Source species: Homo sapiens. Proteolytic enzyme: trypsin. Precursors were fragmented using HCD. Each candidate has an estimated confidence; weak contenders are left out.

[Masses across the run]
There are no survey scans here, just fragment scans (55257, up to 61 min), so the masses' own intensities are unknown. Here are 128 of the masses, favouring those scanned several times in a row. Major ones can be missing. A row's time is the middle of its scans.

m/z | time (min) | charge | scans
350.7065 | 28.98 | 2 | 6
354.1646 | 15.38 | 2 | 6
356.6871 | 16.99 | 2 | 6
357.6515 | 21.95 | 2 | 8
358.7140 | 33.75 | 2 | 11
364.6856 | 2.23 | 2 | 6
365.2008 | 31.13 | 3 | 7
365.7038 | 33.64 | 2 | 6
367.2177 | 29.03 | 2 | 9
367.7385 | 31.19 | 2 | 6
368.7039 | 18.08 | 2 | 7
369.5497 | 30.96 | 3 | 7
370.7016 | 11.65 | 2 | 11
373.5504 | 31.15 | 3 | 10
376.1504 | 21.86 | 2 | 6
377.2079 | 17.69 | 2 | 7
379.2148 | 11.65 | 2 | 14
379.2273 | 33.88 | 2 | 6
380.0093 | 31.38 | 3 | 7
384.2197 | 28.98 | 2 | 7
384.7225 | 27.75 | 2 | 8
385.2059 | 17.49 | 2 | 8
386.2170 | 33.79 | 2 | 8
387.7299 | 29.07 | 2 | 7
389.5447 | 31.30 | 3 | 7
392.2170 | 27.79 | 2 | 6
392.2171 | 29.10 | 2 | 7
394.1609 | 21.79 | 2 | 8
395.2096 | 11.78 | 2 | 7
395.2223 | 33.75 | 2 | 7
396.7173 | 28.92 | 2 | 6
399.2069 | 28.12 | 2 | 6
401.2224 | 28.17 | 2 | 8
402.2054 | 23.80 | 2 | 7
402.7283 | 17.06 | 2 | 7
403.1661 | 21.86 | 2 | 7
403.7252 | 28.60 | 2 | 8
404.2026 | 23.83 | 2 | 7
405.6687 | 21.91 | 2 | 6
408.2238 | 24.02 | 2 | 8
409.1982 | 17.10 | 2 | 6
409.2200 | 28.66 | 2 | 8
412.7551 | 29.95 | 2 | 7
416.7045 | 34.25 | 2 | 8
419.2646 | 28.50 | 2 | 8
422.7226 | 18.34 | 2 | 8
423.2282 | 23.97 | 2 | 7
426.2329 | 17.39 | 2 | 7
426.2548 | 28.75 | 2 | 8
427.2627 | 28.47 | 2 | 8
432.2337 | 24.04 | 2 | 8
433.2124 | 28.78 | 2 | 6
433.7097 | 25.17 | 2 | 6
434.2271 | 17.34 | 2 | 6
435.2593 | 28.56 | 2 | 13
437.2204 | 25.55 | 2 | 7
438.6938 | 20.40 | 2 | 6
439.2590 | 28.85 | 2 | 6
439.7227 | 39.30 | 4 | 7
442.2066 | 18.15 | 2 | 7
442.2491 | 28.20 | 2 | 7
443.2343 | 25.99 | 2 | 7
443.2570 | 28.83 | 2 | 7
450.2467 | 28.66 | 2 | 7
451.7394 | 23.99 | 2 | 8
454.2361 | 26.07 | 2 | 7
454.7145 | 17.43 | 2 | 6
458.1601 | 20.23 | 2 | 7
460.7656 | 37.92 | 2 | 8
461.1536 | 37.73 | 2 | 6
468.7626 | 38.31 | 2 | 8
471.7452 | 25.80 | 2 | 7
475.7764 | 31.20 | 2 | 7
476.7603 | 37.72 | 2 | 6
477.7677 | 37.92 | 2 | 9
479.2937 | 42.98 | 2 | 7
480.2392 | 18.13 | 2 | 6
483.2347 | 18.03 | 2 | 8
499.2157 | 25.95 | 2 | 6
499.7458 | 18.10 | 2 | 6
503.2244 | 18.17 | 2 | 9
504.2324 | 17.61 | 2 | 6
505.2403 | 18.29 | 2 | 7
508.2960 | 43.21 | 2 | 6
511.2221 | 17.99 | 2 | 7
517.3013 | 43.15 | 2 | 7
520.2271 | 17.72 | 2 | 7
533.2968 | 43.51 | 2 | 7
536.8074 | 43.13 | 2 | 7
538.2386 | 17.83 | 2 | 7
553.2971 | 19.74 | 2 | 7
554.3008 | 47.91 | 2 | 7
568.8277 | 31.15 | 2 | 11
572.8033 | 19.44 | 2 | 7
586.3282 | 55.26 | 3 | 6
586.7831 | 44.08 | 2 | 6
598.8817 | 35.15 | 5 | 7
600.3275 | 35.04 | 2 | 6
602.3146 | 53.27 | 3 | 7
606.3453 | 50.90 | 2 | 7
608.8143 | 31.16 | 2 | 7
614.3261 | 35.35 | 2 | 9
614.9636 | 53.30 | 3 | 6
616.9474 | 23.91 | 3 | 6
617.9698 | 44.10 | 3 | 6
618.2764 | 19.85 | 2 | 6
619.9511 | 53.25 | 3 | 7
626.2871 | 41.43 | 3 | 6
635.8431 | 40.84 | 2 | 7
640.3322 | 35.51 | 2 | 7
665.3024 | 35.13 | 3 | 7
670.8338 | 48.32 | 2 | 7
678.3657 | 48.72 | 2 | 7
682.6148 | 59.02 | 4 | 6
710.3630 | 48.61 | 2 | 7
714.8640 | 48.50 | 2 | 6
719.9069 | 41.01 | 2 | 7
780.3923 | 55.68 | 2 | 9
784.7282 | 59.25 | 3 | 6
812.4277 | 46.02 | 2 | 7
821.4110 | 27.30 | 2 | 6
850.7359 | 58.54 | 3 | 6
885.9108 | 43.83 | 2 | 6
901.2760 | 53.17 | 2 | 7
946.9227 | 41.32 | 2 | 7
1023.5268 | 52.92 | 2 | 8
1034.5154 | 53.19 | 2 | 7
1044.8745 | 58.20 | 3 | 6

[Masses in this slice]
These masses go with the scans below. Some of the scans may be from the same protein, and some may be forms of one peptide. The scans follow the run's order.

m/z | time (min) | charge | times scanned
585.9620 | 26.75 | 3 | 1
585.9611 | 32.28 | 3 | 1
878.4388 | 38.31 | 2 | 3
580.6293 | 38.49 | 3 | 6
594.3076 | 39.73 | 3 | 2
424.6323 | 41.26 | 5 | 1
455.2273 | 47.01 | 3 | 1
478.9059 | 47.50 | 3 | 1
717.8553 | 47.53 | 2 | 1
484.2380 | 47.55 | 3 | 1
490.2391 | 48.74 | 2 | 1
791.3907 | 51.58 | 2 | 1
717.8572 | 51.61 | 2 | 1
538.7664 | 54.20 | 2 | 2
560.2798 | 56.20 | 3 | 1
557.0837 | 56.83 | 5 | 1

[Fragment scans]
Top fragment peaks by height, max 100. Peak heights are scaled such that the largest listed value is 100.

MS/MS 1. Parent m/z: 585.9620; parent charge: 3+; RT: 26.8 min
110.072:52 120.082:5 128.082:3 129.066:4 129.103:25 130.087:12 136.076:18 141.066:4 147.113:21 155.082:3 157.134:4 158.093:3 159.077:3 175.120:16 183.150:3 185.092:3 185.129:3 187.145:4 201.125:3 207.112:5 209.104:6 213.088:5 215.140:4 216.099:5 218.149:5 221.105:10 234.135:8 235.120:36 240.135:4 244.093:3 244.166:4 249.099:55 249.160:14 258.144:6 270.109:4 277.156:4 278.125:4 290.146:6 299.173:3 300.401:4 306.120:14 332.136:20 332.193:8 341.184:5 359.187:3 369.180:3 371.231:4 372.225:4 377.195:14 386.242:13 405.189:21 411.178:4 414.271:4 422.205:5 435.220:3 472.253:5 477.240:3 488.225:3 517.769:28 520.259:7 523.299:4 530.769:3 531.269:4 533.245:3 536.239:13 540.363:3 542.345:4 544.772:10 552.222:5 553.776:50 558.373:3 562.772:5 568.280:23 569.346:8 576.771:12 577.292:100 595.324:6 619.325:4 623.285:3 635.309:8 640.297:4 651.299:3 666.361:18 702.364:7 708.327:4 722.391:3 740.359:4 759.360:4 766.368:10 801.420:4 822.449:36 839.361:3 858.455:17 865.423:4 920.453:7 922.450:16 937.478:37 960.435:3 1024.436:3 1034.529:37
Annotated peaks:
  147.11 y1
  218.15 y2
  386.24 y4
  523.30 y5
  722.39 y7
  435.22 y8^2+
  740.36 y13^2+
  277.16 b2
  129.10 y1-H2O
  130.09 y1-NH3
  201.13 y2-NH3
  249.16 a2
  110.07 H immonium
  136.08 Y immonium
Suggested sequence: YLAHW[Oxidation]LSM[Oxidation]AQHPAAK (very weak) or YLAH[Oxidation]WLSM[Oxidation]AQHPAAK (very weak)
Localization is not certain.

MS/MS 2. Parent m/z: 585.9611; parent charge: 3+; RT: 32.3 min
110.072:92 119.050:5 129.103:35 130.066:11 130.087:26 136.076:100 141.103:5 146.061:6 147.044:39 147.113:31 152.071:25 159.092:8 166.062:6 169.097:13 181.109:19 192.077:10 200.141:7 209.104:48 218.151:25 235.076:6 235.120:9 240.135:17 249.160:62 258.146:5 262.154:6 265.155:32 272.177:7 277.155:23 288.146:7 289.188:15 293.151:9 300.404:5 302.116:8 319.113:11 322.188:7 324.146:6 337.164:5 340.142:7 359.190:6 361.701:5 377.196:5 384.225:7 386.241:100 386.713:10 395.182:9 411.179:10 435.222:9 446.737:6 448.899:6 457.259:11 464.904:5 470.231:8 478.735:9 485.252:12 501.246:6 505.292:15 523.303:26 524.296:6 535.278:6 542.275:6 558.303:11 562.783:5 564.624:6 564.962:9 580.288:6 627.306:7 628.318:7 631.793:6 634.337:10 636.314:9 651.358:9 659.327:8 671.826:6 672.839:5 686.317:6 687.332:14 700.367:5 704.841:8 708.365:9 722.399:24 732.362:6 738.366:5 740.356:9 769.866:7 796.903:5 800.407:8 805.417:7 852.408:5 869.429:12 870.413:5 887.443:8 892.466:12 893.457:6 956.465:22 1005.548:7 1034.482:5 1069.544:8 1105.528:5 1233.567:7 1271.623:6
Annotated peaks:
  147.11 y1
  218.15 y2
  289.19 y3
  386.24 y4
  523.30 y5
  262.15 y5^2+
  651.36 y6
  722.40 y7
  361.70 y7^2+
  869.43 y8
  435.22 y8^2+
  956.47 y9
  478.74 y9^2+
  1069.54 y10
  535.28 y10^2+
  1271.62 y11
  636.31 y11^2+
  704.84 y12^2+
  470.23 y12^3+
  740.36 y13^2+
  796.90 y14^2+
  277.16 b2
  485.25 b4
  687.33 b5
  800.41 b6
  887.44 b7
  1034.48 b8
  1105.53 b9
  1233.57 b10
  769.87 b13^2+
  129.10 y1-H2O
  130.09 y1-NH3
  200.14 y2-H2O
  634.34 y6-NH3
  852.41 y8-NH3
  892.47 y9-CH4SO
  446.74 y9-CH4SO^2+
  1005.55 y10-CH4SO
  627.31 y11-H2O^2+
  708.37 y13-CH4SO^2+
  249.16 a2
  457.26 a4
  659.33 a5
  564.62 parent-CH4SO^3+
  580.29 parent-NH3^3+
  141.10 internal-PA-CO
  169.10 internal-PA
  181.11 internal-AH-CO
  209.10 internal-AH
  235.08 internal-SM[Oxidation]
  235.12 internal-HP
  240.14 internal-PAA
  322.19 internal-LAH
  337.16 internal-AQH
  340.14 internal-HW[Oxidation]
  377.20 internal-HPAA
  411.18 internal-AHW[Oxidation]
  110.07 H immonium
  136.08 Y immonium
  159.09 W immonium
  564.96 parent-CH4SO^3+ isotope
Suggested sequence: YLAHW[Oxidation]LSM[Oxidation]AQHPAAK (moderate)

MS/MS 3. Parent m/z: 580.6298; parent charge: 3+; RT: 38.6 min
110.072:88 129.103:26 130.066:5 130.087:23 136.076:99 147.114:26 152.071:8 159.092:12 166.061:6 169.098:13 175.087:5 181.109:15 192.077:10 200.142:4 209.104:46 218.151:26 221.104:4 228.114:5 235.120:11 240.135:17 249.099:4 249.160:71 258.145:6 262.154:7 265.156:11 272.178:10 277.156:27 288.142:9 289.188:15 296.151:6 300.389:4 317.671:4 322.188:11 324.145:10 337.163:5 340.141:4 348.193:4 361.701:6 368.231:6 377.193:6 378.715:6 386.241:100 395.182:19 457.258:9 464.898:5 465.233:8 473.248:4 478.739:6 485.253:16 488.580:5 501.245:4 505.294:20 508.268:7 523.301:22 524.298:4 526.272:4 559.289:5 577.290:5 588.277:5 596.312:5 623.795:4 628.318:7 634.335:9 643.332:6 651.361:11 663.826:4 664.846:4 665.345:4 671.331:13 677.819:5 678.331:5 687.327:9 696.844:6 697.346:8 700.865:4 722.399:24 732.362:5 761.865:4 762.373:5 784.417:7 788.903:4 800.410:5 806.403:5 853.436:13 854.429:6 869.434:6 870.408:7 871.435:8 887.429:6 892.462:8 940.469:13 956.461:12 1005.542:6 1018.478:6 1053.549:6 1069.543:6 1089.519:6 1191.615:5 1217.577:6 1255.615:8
Annotated peaks:
  147.11 y1
  218.15 y2
  289.19 y3
  386.24 y4
  523.30 y5
  262.15 y5^2+
  651.36 y6
  722.40 y7
  361.70 y7^2+
  869.43 y8
  956.46 y9
  478.74 y9^2+
  1069.54 y10
  1255.62 y11
  628.32 y11^2+
  696.84 y12^2+
  464.90 y12^3+
  732.36 y13^2+
  488.58 y13^3+
  788.90 y14^2+
  277.16 b2
  348.19 b3
  485.25 b4
  671.33 b5
  784.42 b6
  871.44 b7
  1018.48 b8
  1089.52 b9
  1217.58 b10
  677.82 b11^2+
  761.87 b13^2+
  129.10 y1-H2O
  130.09 y1-NH3
  200.14 y2-H2O
  368.23 y4-H2O
  634.34 y6-NH3
  317.67 y6-NH3^2+
  892.46 y9-CH4SO
  526.27 y10-H2O^2+
  664.85 y12-CH4SO^2+
  853.44 b7-H2O
  249.16 a2
  457.26 a4
  643.33 a5
  169.10 internal-PA
  181.11 internal-AH-CO
  209.10 internal-AH
  235.12 internal-HP
  240.14 internal-PAA
  296.15 internal-HW-CO
  322.19 internal-LAH
  324.15 internal-HW
  337.16 internal-AQH
  377.19 internal-HPAA
  395.18 internal-AHW
  508.27 internal-LAHW
  110.07 H immonium
  136.08 Y immonium
  159.09 W immonium
  665.35 y12-CH4SO^2+ isotope
  697.35 y12^2+ isotope
  762.37 b13^2+ isotope
Suggested sequence: YLAHWLSM[Oxidation]AQHPAAK (very strong)

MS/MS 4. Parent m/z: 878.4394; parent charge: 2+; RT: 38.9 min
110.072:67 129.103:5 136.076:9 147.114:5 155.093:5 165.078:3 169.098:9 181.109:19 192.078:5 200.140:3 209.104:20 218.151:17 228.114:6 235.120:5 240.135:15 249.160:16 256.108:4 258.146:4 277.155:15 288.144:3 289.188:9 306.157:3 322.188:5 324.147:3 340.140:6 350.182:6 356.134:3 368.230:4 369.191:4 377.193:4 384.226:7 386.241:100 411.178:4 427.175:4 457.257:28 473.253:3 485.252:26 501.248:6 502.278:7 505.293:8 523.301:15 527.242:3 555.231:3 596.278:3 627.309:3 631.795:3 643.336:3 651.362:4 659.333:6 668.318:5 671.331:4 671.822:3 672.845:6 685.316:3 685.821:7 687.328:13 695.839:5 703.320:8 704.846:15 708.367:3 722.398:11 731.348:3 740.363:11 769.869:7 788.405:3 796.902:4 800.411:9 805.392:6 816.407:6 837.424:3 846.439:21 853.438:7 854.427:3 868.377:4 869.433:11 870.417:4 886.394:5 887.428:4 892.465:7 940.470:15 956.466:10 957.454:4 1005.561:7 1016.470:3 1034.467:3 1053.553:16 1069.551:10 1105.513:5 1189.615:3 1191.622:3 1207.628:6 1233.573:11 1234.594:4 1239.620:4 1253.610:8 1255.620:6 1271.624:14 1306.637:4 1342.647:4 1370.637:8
Compared with scan 3, this peptide measures about 16.00 Da heavier. The peaks in common include scan 3's y3, y4, y5, y6, y7, y8, y9 and y10. Shifted by that mass, divided by the ion's charge: that scan's b5 to 687.33, b6 to 800.41, b9 to 1105.51, b10 to 1233.57, b11^2+ to 685.82.
Annotated peaks:
  147.11 y1
  218.15 y2
  289.19 y3
  386.24 y4
  523.30 y5
  651.36 y6
  722.40 y7
  869.43 y8
  956.47 y9
  1069.55 y10
  1271.62 y11
  704.85 y12^2+
  740.36 y13^2+
  796.90 y14^2+
  277.16 b2
  485.25 b4
  687.33 b5
  800.41 b6
  1105.51 b9
  1233.57 b10
  1370.64 b11
  685.82 b11^2+
  769.87 b13^2+
  805.39 b14^2+
  129.10 y1-H2O
  200.14 y2-H2O
  368.23 y4-H2O
  892.47 y9-CH4SO
  1207.63 y11-CH4SO
  1253.61 y11-H2O
  627.31 y11-H2O^2+
  672.85 y12-CH4SO^2+
  695.84 y12-H2O^2+
  708.37 y13-CH4SO^2+
  1016.47 b8-H2O
  1306.64 b11-CH4SO
  249.16 a2
  457.26 a4
  659.33 a5
  1342.65 a11
  846.44 parent-CH4SO^2+
  169.10 internal-PA
  181.11 internal-AH-CO
  209.10 internal-AH
  235.12 internal-HP
  240.14 internal-PAA
  306.16 internal-HPA
  322.19 internal-LAH
  340.14 internal-HW[Oxidation]
  377.19 internal-HPAA
  411.18 internal-AHW[Oxidation]
  110.07 H immonium
  136.08 Y immonium
Suggested sequence: YLAHW[Oxidation]LSM[Oxidation]AQHPAAK (moderate)

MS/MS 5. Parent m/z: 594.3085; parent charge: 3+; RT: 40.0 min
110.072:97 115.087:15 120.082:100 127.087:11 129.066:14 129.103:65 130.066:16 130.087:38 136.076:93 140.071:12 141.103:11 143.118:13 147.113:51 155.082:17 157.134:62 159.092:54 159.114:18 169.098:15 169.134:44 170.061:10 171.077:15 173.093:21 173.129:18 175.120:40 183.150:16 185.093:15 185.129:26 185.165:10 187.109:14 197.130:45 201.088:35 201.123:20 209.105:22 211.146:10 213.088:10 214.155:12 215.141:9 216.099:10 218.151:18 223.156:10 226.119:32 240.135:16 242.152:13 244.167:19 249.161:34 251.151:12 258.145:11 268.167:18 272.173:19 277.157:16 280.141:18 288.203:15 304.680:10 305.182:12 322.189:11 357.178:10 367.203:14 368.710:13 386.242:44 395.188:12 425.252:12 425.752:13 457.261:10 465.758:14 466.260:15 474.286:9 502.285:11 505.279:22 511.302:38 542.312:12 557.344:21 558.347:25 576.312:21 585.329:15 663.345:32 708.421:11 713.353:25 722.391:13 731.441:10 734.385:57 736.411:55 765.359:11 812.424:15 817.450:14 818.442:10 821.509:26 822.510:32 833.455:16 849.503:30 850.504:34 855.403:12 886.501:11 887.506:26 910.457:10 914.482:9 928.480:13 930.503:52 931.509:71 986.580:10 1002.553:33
Annotated peaks:
  147.11 y1
  218.15 y2
  386.24 y4
  722.39 y7
  910.46 y8
  277.16 b2
  129.10 y1-H2O
  130.09 y1-NH3
  201.12 y2-NH3
  249.16 a2
  240.14 internal-PAA
  322.19 internal-LAH
  395.19 internal-AHW
  110.07 H immonium
  136.08 Y immonium
  159.09 W immonium
Suggested sequence: YLAHWLSM[Carbamidomethyl]AQHPAAK (very weak) or YLAH[Carbamidomethyl]WLSMAQHPAAK (very weak)
Localization is not certain.

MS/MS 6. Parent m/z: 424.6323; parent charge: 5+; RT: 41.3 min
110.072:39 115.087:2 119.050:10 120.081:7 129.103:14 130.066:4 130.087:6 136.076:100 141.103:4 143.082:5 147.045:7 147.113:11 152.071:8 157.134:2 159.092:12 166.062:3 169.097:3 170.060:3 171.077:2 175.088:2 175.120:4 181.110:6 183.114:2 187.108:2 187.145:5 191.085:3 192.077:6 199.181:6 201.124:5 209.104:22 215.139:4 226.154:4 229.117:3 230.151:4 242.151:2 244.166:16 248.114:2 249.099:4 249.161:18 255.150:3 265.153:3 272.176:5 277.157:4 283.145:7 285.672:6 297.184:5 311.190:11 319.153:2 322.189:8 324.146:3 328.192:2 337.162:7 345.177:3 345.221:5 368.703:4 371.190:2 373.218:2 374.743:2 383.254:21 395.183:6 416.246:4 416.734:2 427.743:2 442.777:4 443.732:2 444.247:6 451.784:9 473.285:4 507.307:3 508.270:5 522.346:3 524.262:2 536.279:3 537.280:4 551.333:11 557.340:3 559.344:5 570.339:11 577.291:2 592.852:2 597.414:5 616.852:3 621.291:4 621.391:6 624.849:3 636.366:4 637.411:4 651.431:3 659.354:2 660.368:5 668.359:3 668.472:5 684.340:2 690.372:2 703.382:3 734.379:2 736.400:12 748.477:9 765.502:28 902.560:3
Annotated peaks:
  147.11 y1
  244.17 y2
  373.22 y10^3+
  624.85 y11^2+
  668.36 y12^2+
  277.16 b2
  129.10 y1-H2O
  130.09 y1-NH3
  226.15 y2-H2O
  659.35 y12-H2O^2+
  249.16 a2
  322.19 internal-LAH
  337.16 internal-AQH
  395.18 internal-AHW
  508.27 internal-LAHW
  524.26 internal-HWLS
  110.07 H immonium
  136.08 Y immonium
  159.09 W immonium
Suggested sequence: YLAHWLSMAQHPAAK[Carbamidomethyl]LPK (very weak) or YLAHWLSMAQH[Carbamidomethyl]PAAKLPK (very weak) or YLAHWLSM[Carbamidomethyl]AQHPAAKLPK (very weak)
Localization is not certain.

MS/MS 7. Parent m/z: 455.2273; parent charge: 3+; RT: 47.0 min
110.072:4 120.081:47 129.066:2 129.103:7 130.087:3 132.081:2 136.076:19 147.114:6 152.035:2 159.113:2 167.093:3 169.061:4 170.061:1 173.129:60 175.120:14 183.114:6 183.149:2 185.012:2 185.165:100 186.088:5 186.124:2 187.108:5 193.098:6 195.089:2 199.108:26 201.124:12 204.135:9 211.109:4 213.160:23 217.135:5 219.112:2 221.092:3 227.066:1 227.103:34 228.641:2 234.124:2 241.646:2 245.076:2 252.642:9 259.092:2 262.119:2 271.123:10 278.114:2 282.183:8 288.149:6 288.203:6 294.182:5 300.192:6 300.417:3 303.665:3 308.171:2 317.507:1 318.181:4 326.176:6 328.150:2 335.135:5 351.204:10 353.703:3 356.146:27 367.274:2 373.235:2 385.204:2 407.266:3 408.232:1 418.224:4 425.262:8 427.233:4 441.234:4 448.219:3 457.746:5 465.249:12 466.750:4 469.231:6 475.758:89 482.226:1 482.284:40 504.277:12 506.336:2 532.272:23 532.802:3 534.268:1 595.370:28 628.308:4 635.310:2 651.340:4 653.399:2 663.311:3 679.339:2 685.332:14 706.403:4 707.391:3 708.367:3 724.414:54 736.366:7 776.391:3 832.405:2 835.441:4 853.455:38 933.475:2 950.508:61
Annotated peaks:
  147.11 y1
  204.14 y2
  351.20 y3
  465.25 y4
  628.31 y5
  685.33 y6
  832.41 y7
  288.15 b2
  385.20 b3
  532.27 b4
  679.34 b5
  736.37 b6
  129.10 y1-H2O
  130.09 y1-NH3
  186.12 y2-H2O
  187.11 y2-NH3
  448.22 y4-NH3
  271.12 b2-NH3
  504.28 a4
  708.37 a6
  120.08 F immonium
  136.08 Y immonium
Suggested sequence: MRPFFGYNFGK (very strong)

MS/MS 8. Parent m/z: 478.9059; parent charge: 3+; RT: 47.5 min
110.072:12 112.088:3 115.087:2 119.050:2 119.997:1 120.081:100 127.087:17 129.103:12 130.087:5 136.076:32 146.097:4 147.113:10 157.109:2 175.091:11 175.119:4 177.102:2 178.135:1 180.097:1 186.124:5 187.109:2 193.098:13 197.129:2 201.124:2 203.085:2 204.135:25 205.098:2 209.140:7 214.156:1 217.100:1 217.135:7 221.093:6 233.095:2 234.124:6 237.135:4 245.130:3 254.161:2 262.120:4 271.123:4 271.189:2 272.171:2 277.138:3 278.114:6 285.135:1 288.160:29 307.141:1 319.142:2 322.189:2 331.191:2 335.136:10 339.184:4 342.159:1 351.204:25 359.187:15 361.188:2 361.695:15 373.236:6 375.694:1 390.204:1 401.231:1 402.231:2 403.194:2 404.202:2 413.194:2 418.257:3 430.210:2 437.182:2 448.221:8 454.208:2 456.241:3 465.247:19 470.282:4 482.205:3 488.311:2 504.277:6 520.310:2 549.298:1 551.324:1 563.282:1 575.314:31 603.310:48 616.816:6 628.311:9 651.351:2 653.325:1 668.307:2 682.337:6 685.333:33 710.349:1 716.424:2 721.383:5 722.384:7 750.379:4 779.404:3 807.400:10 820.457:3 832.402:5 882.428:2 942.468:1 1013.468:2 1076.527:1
Compared with scan 7, the neutral mass is about 71.04 Da heavier. The peaks in common include that scan's y1, y2, y3, y4, y5, y6 and y7. Moved by the same mass: scan 7's b2 to 359.19 (b3 here), b3 to 456.24 (b4 here), b4 to 603.31 (b5 here), b5 to 750.38 (b6 here), b6 to 807.40 (b7 here).
Annotated peaks:
  147.11 y1
  204.14 y2
  351.20 y3
  465.25 y4
  628.31 y5
  685.33 y6
  832.40 y7
  1076.53 y9
  616.82 y10^2+
  682.34 y11^2+
  203.09 b2
  359.19 b3
  180.10 b3^2+
  456.24 b4
  603.31 b5
  750.38 b6
  375.69 b6^2+
  807.40 b7
  404.20 b7^2+
  129.10 y1-H2O
  130.09 y1-NH3
  186.12 y2-H2O
  187.11 y2-NH3
  448.22 y4-NH3
  668.31 y6-NH3
  342.16 b3-NH3
  175.09 a2
  331.19 a3
  575.31 a5
  722.38 a6
  779.40 a7
  177.10 internal-FG-CO
  193.10 internal-GY-CO
  205.10 internal-FG
  217.14 internal-PF-CO
  221.09 internal-GY
  234.12 internal-NF-CO
  245.13 internal-PF
  254.16 internal-RP
  262.12 internal-NF
  278.11 internal-YN
  319.14 internal-NFG
  335.14 internal-GYN
  401.23 internal-RPF
  482.21 internal-FGYN
  112.09 R-NH3 immonium
  120.08 F immonium
  136.08 Y immonium
Suggested sequence: AMRPFFGYNFGK (very strong)

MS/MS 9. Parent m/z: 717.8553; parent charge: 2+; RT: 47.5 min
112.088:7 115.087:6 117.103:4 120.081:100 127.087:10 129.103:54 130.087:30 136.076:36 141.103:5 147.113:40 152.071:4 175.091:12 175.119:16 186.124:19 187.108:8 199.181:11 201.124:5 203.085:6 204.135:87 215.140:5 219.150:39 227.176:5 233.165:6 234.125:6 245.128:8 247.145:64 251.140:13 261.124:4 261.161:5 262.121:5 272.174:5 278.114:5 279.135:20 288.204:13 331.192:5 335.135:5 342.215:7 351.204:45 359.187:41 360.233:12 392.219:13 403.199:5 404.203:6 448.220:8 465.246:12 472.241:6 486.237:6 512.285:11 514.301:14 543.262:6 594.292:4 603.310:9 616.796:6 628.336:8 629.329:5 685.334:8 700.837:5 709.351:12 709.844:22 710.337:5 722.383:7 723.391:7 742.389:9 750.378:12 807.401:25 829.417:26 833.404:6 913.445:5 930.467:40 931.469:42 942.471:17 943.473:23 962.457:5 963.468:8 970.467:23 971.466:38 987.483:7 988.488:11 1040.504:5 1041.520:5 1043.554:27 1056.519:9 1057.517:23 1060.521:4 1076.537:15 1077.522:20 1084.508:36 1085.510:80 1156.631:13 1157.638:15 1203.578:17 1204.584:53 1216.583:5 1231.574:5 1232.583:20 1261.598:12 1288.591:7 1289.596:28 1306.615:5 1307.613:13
Same neutral mass as scan 8, in a different charge state and at about the same time. Recurring here: scan 8's b6, b7, b7^2+, y1, y2, y3, y4 and y6.
Annotated peaks:
  147.11 y1
  204.14 y2
  351.20 y3
  465.25 y4
  685.33 y6
  203.09 b2
  359.19 b3
  603.31 b5
  750.38 b6
  807.40 b7
  404.20 b7^2+
  970.47 b8
  1084.51 b9
  1231.57 b10
  1288.59 b11
  129.10 y1-H2O
  130.09 y1-NH3
  186.12 y2-H2O
  187.11 y2-NH3
  448.22 y4-NH3
  175.09 a2
  331.19 a3
  722.38 a6
  942.47 a8
  1056.52 a9
  1203.58 a10
  335.14 internal-GYN
  112.09 R-NH3 immonium
  120.08 F immonium
  136.08 Y immonium
Suggested sequence: AMRPFFGYNFGK (very strong)

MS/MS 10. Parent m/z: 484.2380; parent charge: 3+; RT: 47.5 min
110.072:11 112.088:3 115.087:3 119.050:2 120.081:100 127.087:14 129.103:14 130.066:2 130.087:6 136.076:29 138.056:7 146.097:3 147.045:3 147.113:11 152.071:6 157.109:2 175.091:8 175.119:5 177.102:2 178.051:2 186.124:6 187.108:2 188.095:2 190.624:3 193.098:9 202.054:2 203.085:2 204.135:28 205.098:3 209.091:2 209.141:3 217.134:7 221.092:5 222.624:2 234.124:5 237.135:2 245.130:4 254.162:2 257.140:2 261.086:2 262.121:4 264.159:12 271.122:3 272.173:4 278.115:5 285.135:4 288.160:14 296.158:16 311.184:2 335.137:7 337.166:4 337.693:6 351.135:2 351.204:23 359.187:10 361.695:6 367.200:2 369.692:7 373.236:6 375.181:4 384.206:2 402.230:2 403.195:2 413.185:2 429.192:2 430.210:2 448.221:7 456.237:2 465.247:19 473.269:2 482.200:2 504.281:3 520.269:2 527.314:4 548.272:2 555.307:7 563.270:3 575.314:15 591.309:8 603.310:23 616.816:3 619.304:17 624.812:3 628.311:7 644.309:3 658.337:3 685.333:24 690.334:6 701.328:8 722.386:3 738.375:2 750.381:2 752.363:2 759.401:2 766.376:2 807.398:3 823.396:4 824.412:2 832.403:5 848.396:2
Compared with scan 9, this peptide measures about 16.00 Da heavier. The peaks in common include scan 9's y1, y2, y3, y4 and y6. Moved by the same mass: that scan's b3 to 375.18, b5 to 619.30, b6 to 766.38, b7 to 823.40.
Annotated peaks:
  147.11 y1
  204.14 y2
  351.20 y3
  465.25 y4
  628.31 y5
  685.33 y6
  832.40 y7
  616.82 y10^2+
  690.33 y11^2+
  375.18 b3
  188.10 b3^2+
  619.30 b5
  766.38 b6
  823.40 b7
  129.10 y1-H2O
  130.09 y1-NH3
  186.12 y2-H2O
  187.11 y2-NH3
  448.22 y4-NH3
  658.34 y11-CH4SO^2+
  311.18 b3-CH4SO
  555.31 b5-CH4SO
  759.40 b7-CH4SO
  403.20 b7-H2O^2+
  591.31 a5
  738.38 a6
  177.10 internal-FG-CO
  193.10 internal-GY-CO
  205.10 internal-FG
  217.13 internal-PF-CO
  221.09 internal-GY
  234.12 internal-NF-CO
  245.13 internal-PF
  254.16 internal-RP
  262.12 internal-NF
  278.12 internal-YN
  335.14 internal-GYN
  112.09 R-NH3 immonium
  120.08 F immonium
  136.08 Y immonium
Suggested sequence: AM[Oxidation]RPFFGYNFGK (moderate) or AMRP[Oxidation]FFGYNFGK (very weak)
Localization is not certain.

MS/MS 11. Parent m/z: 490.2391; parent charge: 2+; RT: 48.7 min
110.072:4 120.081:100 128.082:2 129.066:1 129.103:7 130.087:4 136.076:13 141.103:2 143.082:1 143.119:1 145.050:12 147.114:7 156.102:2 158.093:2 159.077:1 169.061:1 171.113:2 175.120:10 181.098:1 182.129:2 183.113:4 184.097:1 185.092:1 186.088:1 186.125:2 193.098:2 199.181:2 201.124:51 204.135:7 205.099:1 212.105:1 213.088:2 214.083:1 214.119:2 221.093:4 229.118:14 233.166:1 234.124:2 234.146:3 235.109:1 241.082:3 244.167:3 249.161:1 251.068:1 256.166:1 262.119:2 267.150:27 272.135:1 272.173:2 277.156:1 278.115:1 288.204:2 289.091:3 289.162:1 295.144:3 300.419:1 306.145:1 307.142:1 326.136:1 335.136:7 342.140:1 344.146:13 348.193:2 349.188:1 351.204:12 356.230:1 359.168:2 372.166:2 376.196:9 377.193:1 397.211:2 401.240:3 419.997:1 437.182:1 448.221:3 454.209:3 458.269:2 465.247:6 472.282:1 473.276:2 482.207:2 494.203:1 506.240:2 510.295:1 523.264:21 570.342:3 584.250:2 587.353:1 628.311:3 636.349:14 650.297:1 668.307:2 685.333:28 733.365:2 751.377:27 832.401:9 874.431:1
Relative to scan 7, the neutral mass is about 384.20 Da lighter. The peaks in common include scan 7's y1, y2, y3, y4, y5, y6 and y7. Shifted by that mass: that scan's b5 to 295.14 (b2 here).
Annotated peaks:
  147.11 y1
  204.14 y2
  351.20 y3
  465.25 y4
  628.31 y5
  685.33 y6
  832.40 y7
  295.14 b2
  129.10 y1-H2O
  130.09 y1-NH3
  186.13 y2-H2O
  448.22 y4-NH3
  306.15 y5-NH3^2+
  668.31 y6-NH3
  267.15 a2
  193.10 internal-GY-CO
  205.10 internal-FG
  221.09 internal-GY
  234.12 internal-NF-CO
  262.12 internal-NF
  278.12 internal-YN
  335.14 internal-GYN
  482.21 internal-FGYN
  120.08 F immonium
  136.08 Y immonium
Suggested sequence: FFGYNFGK (very strong)

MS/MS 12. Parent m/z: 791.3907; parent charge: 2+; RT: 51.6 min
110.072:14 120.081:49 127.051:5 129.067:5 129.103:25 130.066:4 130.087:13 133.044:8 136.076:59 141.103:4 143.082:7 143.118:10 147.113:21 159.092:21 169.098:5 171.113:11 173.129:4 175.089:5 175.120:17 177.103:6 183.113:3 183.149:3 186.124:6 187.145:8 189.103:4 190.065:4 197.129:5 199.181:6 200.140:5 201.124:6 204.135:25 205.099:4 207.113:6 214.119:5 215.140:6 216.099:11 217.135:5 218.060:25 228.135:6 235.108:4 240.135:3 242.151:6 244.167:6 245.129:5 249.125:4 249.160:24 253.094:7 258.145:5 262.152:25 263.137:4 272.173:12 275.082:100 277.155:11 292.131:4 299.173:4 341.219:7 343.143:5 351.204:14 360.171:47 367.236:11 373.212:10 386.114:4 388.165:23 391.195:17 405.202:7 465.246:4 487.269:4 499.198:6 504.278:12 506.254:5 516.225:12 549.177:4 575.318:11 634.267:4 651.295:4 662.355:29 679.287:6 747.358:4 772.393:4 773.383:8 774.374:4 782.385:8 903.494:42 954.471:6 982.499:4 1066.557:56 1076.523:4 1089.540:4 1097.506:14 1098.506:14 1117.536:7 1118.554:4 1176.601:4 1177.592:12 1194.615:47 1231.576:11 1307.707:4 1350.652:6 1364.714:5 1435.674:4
Against scan 9, the neutral mass is about 147.07 Da heavier. The peaks in common include scan 9's y1, y2, y3 and y4. Shifted by that mass: scan 9's b3 to 506.25 (b4 here), b7 to 954.47 (b8 here), b8 to 1117.54 (b9 here), b9 to 1231.58 (b10 here), b11 to 1435.67 (b12 here).
Annotated peaks:
  147.11 y1
  204.14 y2
  351.20 y3
  465.25 y4
  1076.52 y9
  506.25 b4
  954.47 b8
  1117.54 b9
  1231.58 b10
  1435.67 b12
  129.10 y1-H2O
  130.09 y1-NH3
  186.12 y2-H2O
  1089.54 a9
  782.39 parent-H2O^2+
  120.08 F immonium
  136.08 Y immonium
Suggested sequence: FAMRPFFGYNFGK (strong)

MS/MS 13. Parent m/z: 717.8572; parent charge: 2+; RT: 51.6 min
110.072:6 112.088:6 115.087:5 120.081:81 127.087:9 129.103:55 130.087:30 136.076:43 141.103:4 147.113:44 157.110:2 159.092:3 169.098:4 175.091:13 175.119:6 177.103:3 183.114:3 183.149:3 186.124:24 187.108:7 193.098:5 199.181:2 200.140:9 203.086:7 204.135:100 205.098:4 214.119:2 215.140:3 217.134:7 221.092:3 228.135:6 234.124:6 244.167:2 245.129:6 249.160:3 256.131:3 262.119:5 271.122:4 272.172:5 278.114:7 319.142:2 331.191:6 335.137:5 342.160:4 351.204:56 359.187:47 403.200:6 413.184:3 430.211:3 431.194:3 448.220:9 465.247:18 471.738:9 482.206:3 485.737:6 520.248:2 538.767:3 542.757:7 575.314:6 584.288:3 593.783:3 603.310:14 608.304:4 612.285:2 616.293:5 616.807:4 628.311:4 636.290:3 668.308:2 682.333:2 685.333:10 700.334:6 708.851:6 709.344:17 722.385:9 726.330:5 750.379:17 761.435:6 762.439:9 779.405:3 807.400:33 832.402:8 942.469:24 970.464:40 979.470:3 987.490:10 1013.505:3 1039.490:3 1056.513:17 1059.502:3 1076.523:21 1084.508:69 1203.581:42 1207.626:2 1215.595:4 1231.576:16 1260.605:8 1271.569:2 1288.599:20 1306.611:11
The same precursor as scan 9, but 4 min later. Shared peaks include that scan's b9, b10, b11, y1, y2, y3, y4 and y6.
Annotated peaks:
  147.11 y1
  204.14 y2
  351.20 y3
  465.25 y4
  628.31 y5
  685.33 y6
  832.40 y7
  979.47 y8
  1076.52 y9
  538.77 y9^2+
  682.33 y11^2+
  203.09 b2
  359.19 b3
  603.31 b5
  750.38 b6
  807.40 b7
  970.46 b8
  485.74 b8^2+
  1084.51 b9
  542.76 b9^2+
  1231.58 b10
  616.29 b10^2+
  1288.60 b11
  129.10 y1-H2O
  130.09 y1-NH3
  186.12 y2-H2O
  187.11 y2-NH3
  448.22 y4-NH3
  668.31 y6-NH3
  1059.50 y9-NH3
  1215.60 y10-NH3
  608.30 y10-NH3^2+
  342.16 b3-NH3
  1271.57 b11-NH3
  636.29 b11-NH3^2+
  175.09 a2
  331.19 a3
  575.31 a5
  722.39 a6
  779.41 a7
  942.47 a8
  1056.51 a9
  1203.58 a10
  1260.61 a11
  708.85 parent-H2O^2+
  709.34 parent-NH3^2+
  177.10 internal-FG-CO
  193.10 internal-GY-CO
  205.10 internal-FG
  217.13 internal-PF-CO
  221.09 internal-GY
  234.12 internal-NF-CO
  245.13 internal-PF
  262.12 internal-NF
  278.11 internal-YN
  319.14 internal-NFG
  335.14 internal-GYN
  482.21 internal-FGYN
  612.29 internal-PFFGY
  726.33 internal-PFFGYN
  112.09 R-NH3 immonium
  120.08 F immonium
  136.08 Y immonium
Suggested sequence: AMRPFFGYNFGK (very strong)

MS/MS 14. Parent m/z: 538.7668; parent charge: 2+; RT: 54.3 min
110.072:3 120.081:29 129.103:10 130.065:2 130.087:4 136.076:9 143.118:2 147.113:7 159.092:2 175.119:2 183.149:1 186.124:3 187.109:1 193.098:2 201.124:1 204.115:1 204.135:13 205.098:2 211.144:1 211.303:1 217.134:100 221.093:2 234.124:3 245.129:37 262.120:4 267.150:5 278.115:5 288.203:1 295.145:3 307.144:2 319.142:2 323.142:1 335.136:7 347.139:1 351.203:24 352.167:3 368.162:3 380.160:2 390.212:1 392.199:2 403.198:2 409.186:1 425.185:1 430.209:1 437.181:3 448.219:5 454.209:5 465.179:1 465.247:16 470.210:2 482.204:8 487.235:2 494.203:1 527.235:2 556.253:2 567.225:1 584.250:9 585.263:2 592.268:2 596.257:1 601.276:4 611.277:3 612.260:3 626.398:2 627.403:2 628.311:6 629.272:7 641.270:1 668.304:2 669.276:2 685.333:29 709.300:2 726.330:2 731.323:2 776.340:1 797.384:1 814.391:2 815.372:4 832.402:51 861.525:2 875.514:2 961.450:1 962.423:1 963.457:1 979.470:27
Compared with scan 11, this peptide measures about 97.06 Da heavier. Recurring here: scan 11's y1, y2, y3, y4, y5, y6 and y7. Moved by the same mass: scan 11's b2 to 392.20 (b3 here).
Annotated peaks:
  147.11 y1
  204.14 y2
  351.20 y3
  465.25 y4
  628.31 y5
  685.33 y6
  832.40 y7
  979.47 y8
  245.13 b2
  392.20 b3
  726.33 b6
  129.10 y1-H2O
  130.09 y1-NH3
  186.12 y2-H2O
  187.11 y2-NH3
  448.22 y4-NH3
  668.30 y6-NH3
  815.37 y7-NH3
  709.30 b6-NH3
  217.13 a2
  193.10 internal-GY-CO
  205.10 internal-FG
  221.09 internal-GY
  234.12 internal-NF-CO
  262.12 internal-NF
  267.15 internal-FF-CO
  278.12 internal-YN
  295.15 internal-FF
  319.14 internal-NFG
  335.14 internal-GYN
  352.17 internal-FFG
  368.16 internal-FGY
  425.19 internal-YNF
  482.20 internal-FGYN
  120.08 F immonium
  136.08 Y immonium
Suggested sequence: PFFGYNFGK (very strong)

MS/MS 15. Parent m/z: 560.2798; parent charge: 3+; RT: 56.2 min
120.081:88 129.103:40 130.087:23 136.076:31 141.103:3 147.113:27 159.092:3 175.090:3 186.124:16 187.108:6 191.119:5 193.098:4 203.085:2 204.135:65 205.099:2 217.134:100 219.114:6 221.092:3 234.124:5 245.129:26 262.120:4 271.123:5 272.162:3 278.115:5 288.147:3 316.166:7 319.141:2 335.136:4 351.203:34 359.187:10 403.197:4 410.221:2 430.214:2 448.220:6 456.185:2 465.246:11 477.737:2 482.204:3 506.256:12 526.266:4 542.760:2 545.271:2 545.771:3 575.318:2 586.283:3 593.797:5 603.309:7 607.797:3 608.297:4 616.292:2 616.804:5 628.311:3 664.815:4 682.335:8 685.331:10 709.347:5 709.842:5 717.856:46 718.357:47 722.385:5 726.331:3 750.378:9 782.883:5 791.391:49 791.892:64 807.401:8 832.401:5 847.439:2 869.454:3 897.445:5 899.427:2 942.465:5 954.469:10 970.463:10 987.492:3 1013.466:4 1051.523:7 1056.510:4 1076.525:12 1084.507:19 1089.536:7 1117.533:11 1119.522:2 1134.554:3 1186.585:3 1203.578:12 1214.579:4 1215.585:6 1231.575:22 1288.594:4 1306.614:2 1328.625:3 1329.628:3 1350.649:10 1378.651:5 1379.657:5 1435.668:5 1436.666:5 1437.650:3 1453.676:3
Compared with scan 12, this peptide measures about 97.05 Da heavier. The peaks in common include that scan's y1, y2, y3, y4 and y9. Moved by the same mass: scan 12's b4 to 603.31 (b5 here), b8 to 1051.52 (b9 here), b9 to 1214.58 (b10 here), b10 to 1328.63 (b11 here).
Annotated peaks:
  147.11 y1
  204.14 y2
  351.20 y3
  465.25 y4
  628.31 y5
  685.33 y6
  832.40 y7
  1076.53 y9
  682.34 y11^2+
  717.86 y12^2+
  791.39 y13^2+
  245.13 b2
  316.17 b3
  603.31 b5
  847.44 b7
  1051.52 b9
  526.27 b9^2+
  1214.58 b10
  607.80 b10^2+
  1328.63 b11
  664.82 b11^2+
  129.10 y1-H2O
  130.09 y1-NH3
  186.12 y2-H2O
  187.11 y2-NH3
  448.22 y4-NH3
  608.30 y10-NH3^2+
  709.35 y12-NH3^2+
  782.88 y13-NH3^2+
  586.28 b5-NH3
  217.13 a2
  575.32 a5
  1186.59 a10
  175.09 internal-AM-CO
  191.12 internal-FA-CO
  193.10 internal-GY-CO
  203.09 internal-AM
  205.10 internal-FG
  219.11 internal-FA
  221.09 internal-GY
  234.12 internal-NF-CO
  262.12 internal-NF
  278.12 internal-YN
  288.15 internal-MR
  319.14 internal-NFG
  335.14 internal-GYN
  359.19 internal-AMR
  482.20 internal-FGYN
  506.26 internal-FAMR
  726.33 internal-PFFGYN
  120.08 F immonium
  136.08 Y immonium
  718.36 y12^2+ isotope
  791.89 y13^2+ isotope
  1215.59 b10 isotope
  1329.63 b11 isotope
Suggested sequence: PFAMRPFFGYNFGK (very strong)

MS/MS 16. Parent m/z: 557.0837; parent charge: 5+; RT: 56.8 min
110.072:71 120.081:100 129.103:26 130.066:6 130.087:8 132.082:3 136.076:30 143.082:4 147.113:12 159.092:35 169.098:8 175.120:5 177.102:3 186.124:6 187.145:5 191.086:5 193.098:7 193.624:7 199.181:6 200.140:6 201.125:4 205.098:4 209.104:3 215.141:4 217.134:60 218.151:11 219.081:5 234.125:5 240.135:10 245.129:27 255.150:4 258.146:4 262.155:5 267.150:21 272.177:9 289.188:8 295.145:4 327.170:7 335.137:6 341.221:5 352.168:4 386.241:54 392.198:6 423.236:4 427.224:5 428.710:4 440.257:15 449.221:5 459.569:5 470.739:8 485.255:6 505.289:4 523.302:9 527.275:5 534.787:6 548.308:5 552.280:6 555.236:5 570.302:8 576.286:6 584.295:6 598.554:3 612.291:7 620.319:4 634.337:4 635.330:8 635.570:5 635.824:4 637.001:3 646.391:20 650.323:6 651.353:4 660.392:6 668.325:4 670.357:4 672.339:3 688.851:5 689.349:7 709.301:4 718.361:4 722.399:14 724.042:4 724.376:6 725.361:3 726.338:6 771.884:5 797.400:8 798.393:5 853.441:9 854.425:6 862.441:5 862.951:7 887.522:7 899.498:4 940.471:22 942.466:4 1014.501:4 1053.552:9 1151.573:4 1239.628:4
Compared with scan 14, this peptide measures about 1704.86 Da heavier. Recurring here: that scan's b2, b3, b6 and y1.
Annotated peaks:
  147.11 y1
  218.15 y2
  289.19 y3
  386.24 y4
  193.62 y4^2+
  523.30 y5
  262.16 y5^2+
  651.35 y6
  722.40 y7
  853.44 y8
  427.22 y8^2+
  940.47 y9
  470.74 y9^2+
  1053.55 y10
  527.28 y10^2+
  1239.63 y11
  620.32 y11^2+
  688.85 y12^2+
  459.57 y12^3+
  724.38 y13^2+
  862.44 y15^2+
  637.00 y17^3+
  724.04 y19^3+
  797.40 y21^3+
  245.13 b2
  392.20 b3
  449.22 b4
  612.29 b5
  726.34 b6
  771.88 b13^2+
  129.10 y1-H2O
  130.09 y1-NH3
  200.14 y2-H2O
  201.13 y2-NH3
  634.34 y6-NH3
  709.30 b6-NH3
  217.13 a2
  143.08 internal-AA
  169.10 internal-PA
  177.10 internal-FG-CO
  186.12 internal-GK
  191.09 internal-SM-CO
  205.10 internal-FG
  209.10 internal-AH
  219.08 internal-SM
  240.14 internal-PAA
  267.15 internal-FF-CO
  295.15 internal-FF
  335.14 internal-GYN
  352.17 internal-FFG
  485.26 internal-YLAH
  110.07 H immonium
  120.08 F immonium
  136.08 Y immonium
  159.09 W immonium
  689.35 y12^2+ isotope
Suggested sequence: PFFGYNFGKYLAHWLSMAQHPAAK (very strong)

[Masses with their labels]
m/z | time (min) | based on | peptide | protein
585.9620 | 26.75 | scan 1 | YLAHW[Oxidation]LSM[Oxidation]AQHPAAK (only a guess) | PCK1, if the peptide is right
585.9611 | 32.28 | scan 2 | YLAHW[Oxidation]LSM[Oxidation]AQHPAAK (uncertain) | PCK1, if the peptide is right
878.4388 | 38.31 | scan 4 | YLAHW[Oxidation]LSM[Oxidation]AQHPAAK (uncertain) | PCK1, if the peptide is right
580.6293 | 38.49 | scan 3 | YLAHWLSM[Oxidation]AQHPAAK | PCK1
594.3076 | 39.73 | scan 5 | YLAHWLSM[Carbamidomethyl]AQHPAAK (only a guess) | PCK1, if the peptide is right
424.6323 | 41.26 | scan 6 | YLAHWLSMAQHPAAK[Carbamidomethyl]LPK (only a guess) | PCK1, if the peptide is right
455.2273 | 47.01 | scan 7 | MRPFFGYNFGK | PCK1
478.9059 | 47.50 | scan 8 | AMRPFFGYNFGK | PCK1
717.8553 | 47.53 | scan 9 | AMRPFFGYNFGK | PCK1
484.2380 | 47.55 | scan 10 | AM[Oxidation]RPFFGYNFGK (site uncertain) | PCK1
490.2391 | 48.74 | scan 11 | FFGYNFGK | PCK1
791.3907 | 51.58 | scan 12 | FAMRPFFGYNFGK | PCK1
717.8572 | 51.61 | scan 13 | AMRPFFGYNFGK | PCK1
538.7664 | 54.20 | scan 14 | PFFGYNFGK | PCK1
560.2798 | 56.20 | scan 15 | PFAMRPFFGYNFGK | PCK1
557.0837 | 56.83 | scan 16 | PFFGYNFGKYLAHWLSMAQHPAAK | PCK1

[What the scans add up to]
- Scans 3, 7, 8, 9, 10, 11, 12, 13, 14, 15 and 16: 8 peptides of Phosphoenolpyruvate carboxykinase, cytosolic [GTP] (PCK1, P35558). These scans cover residues 479-507 of its 622 residues. Scans 1, 2, 4, 5 and 6 may belong here too.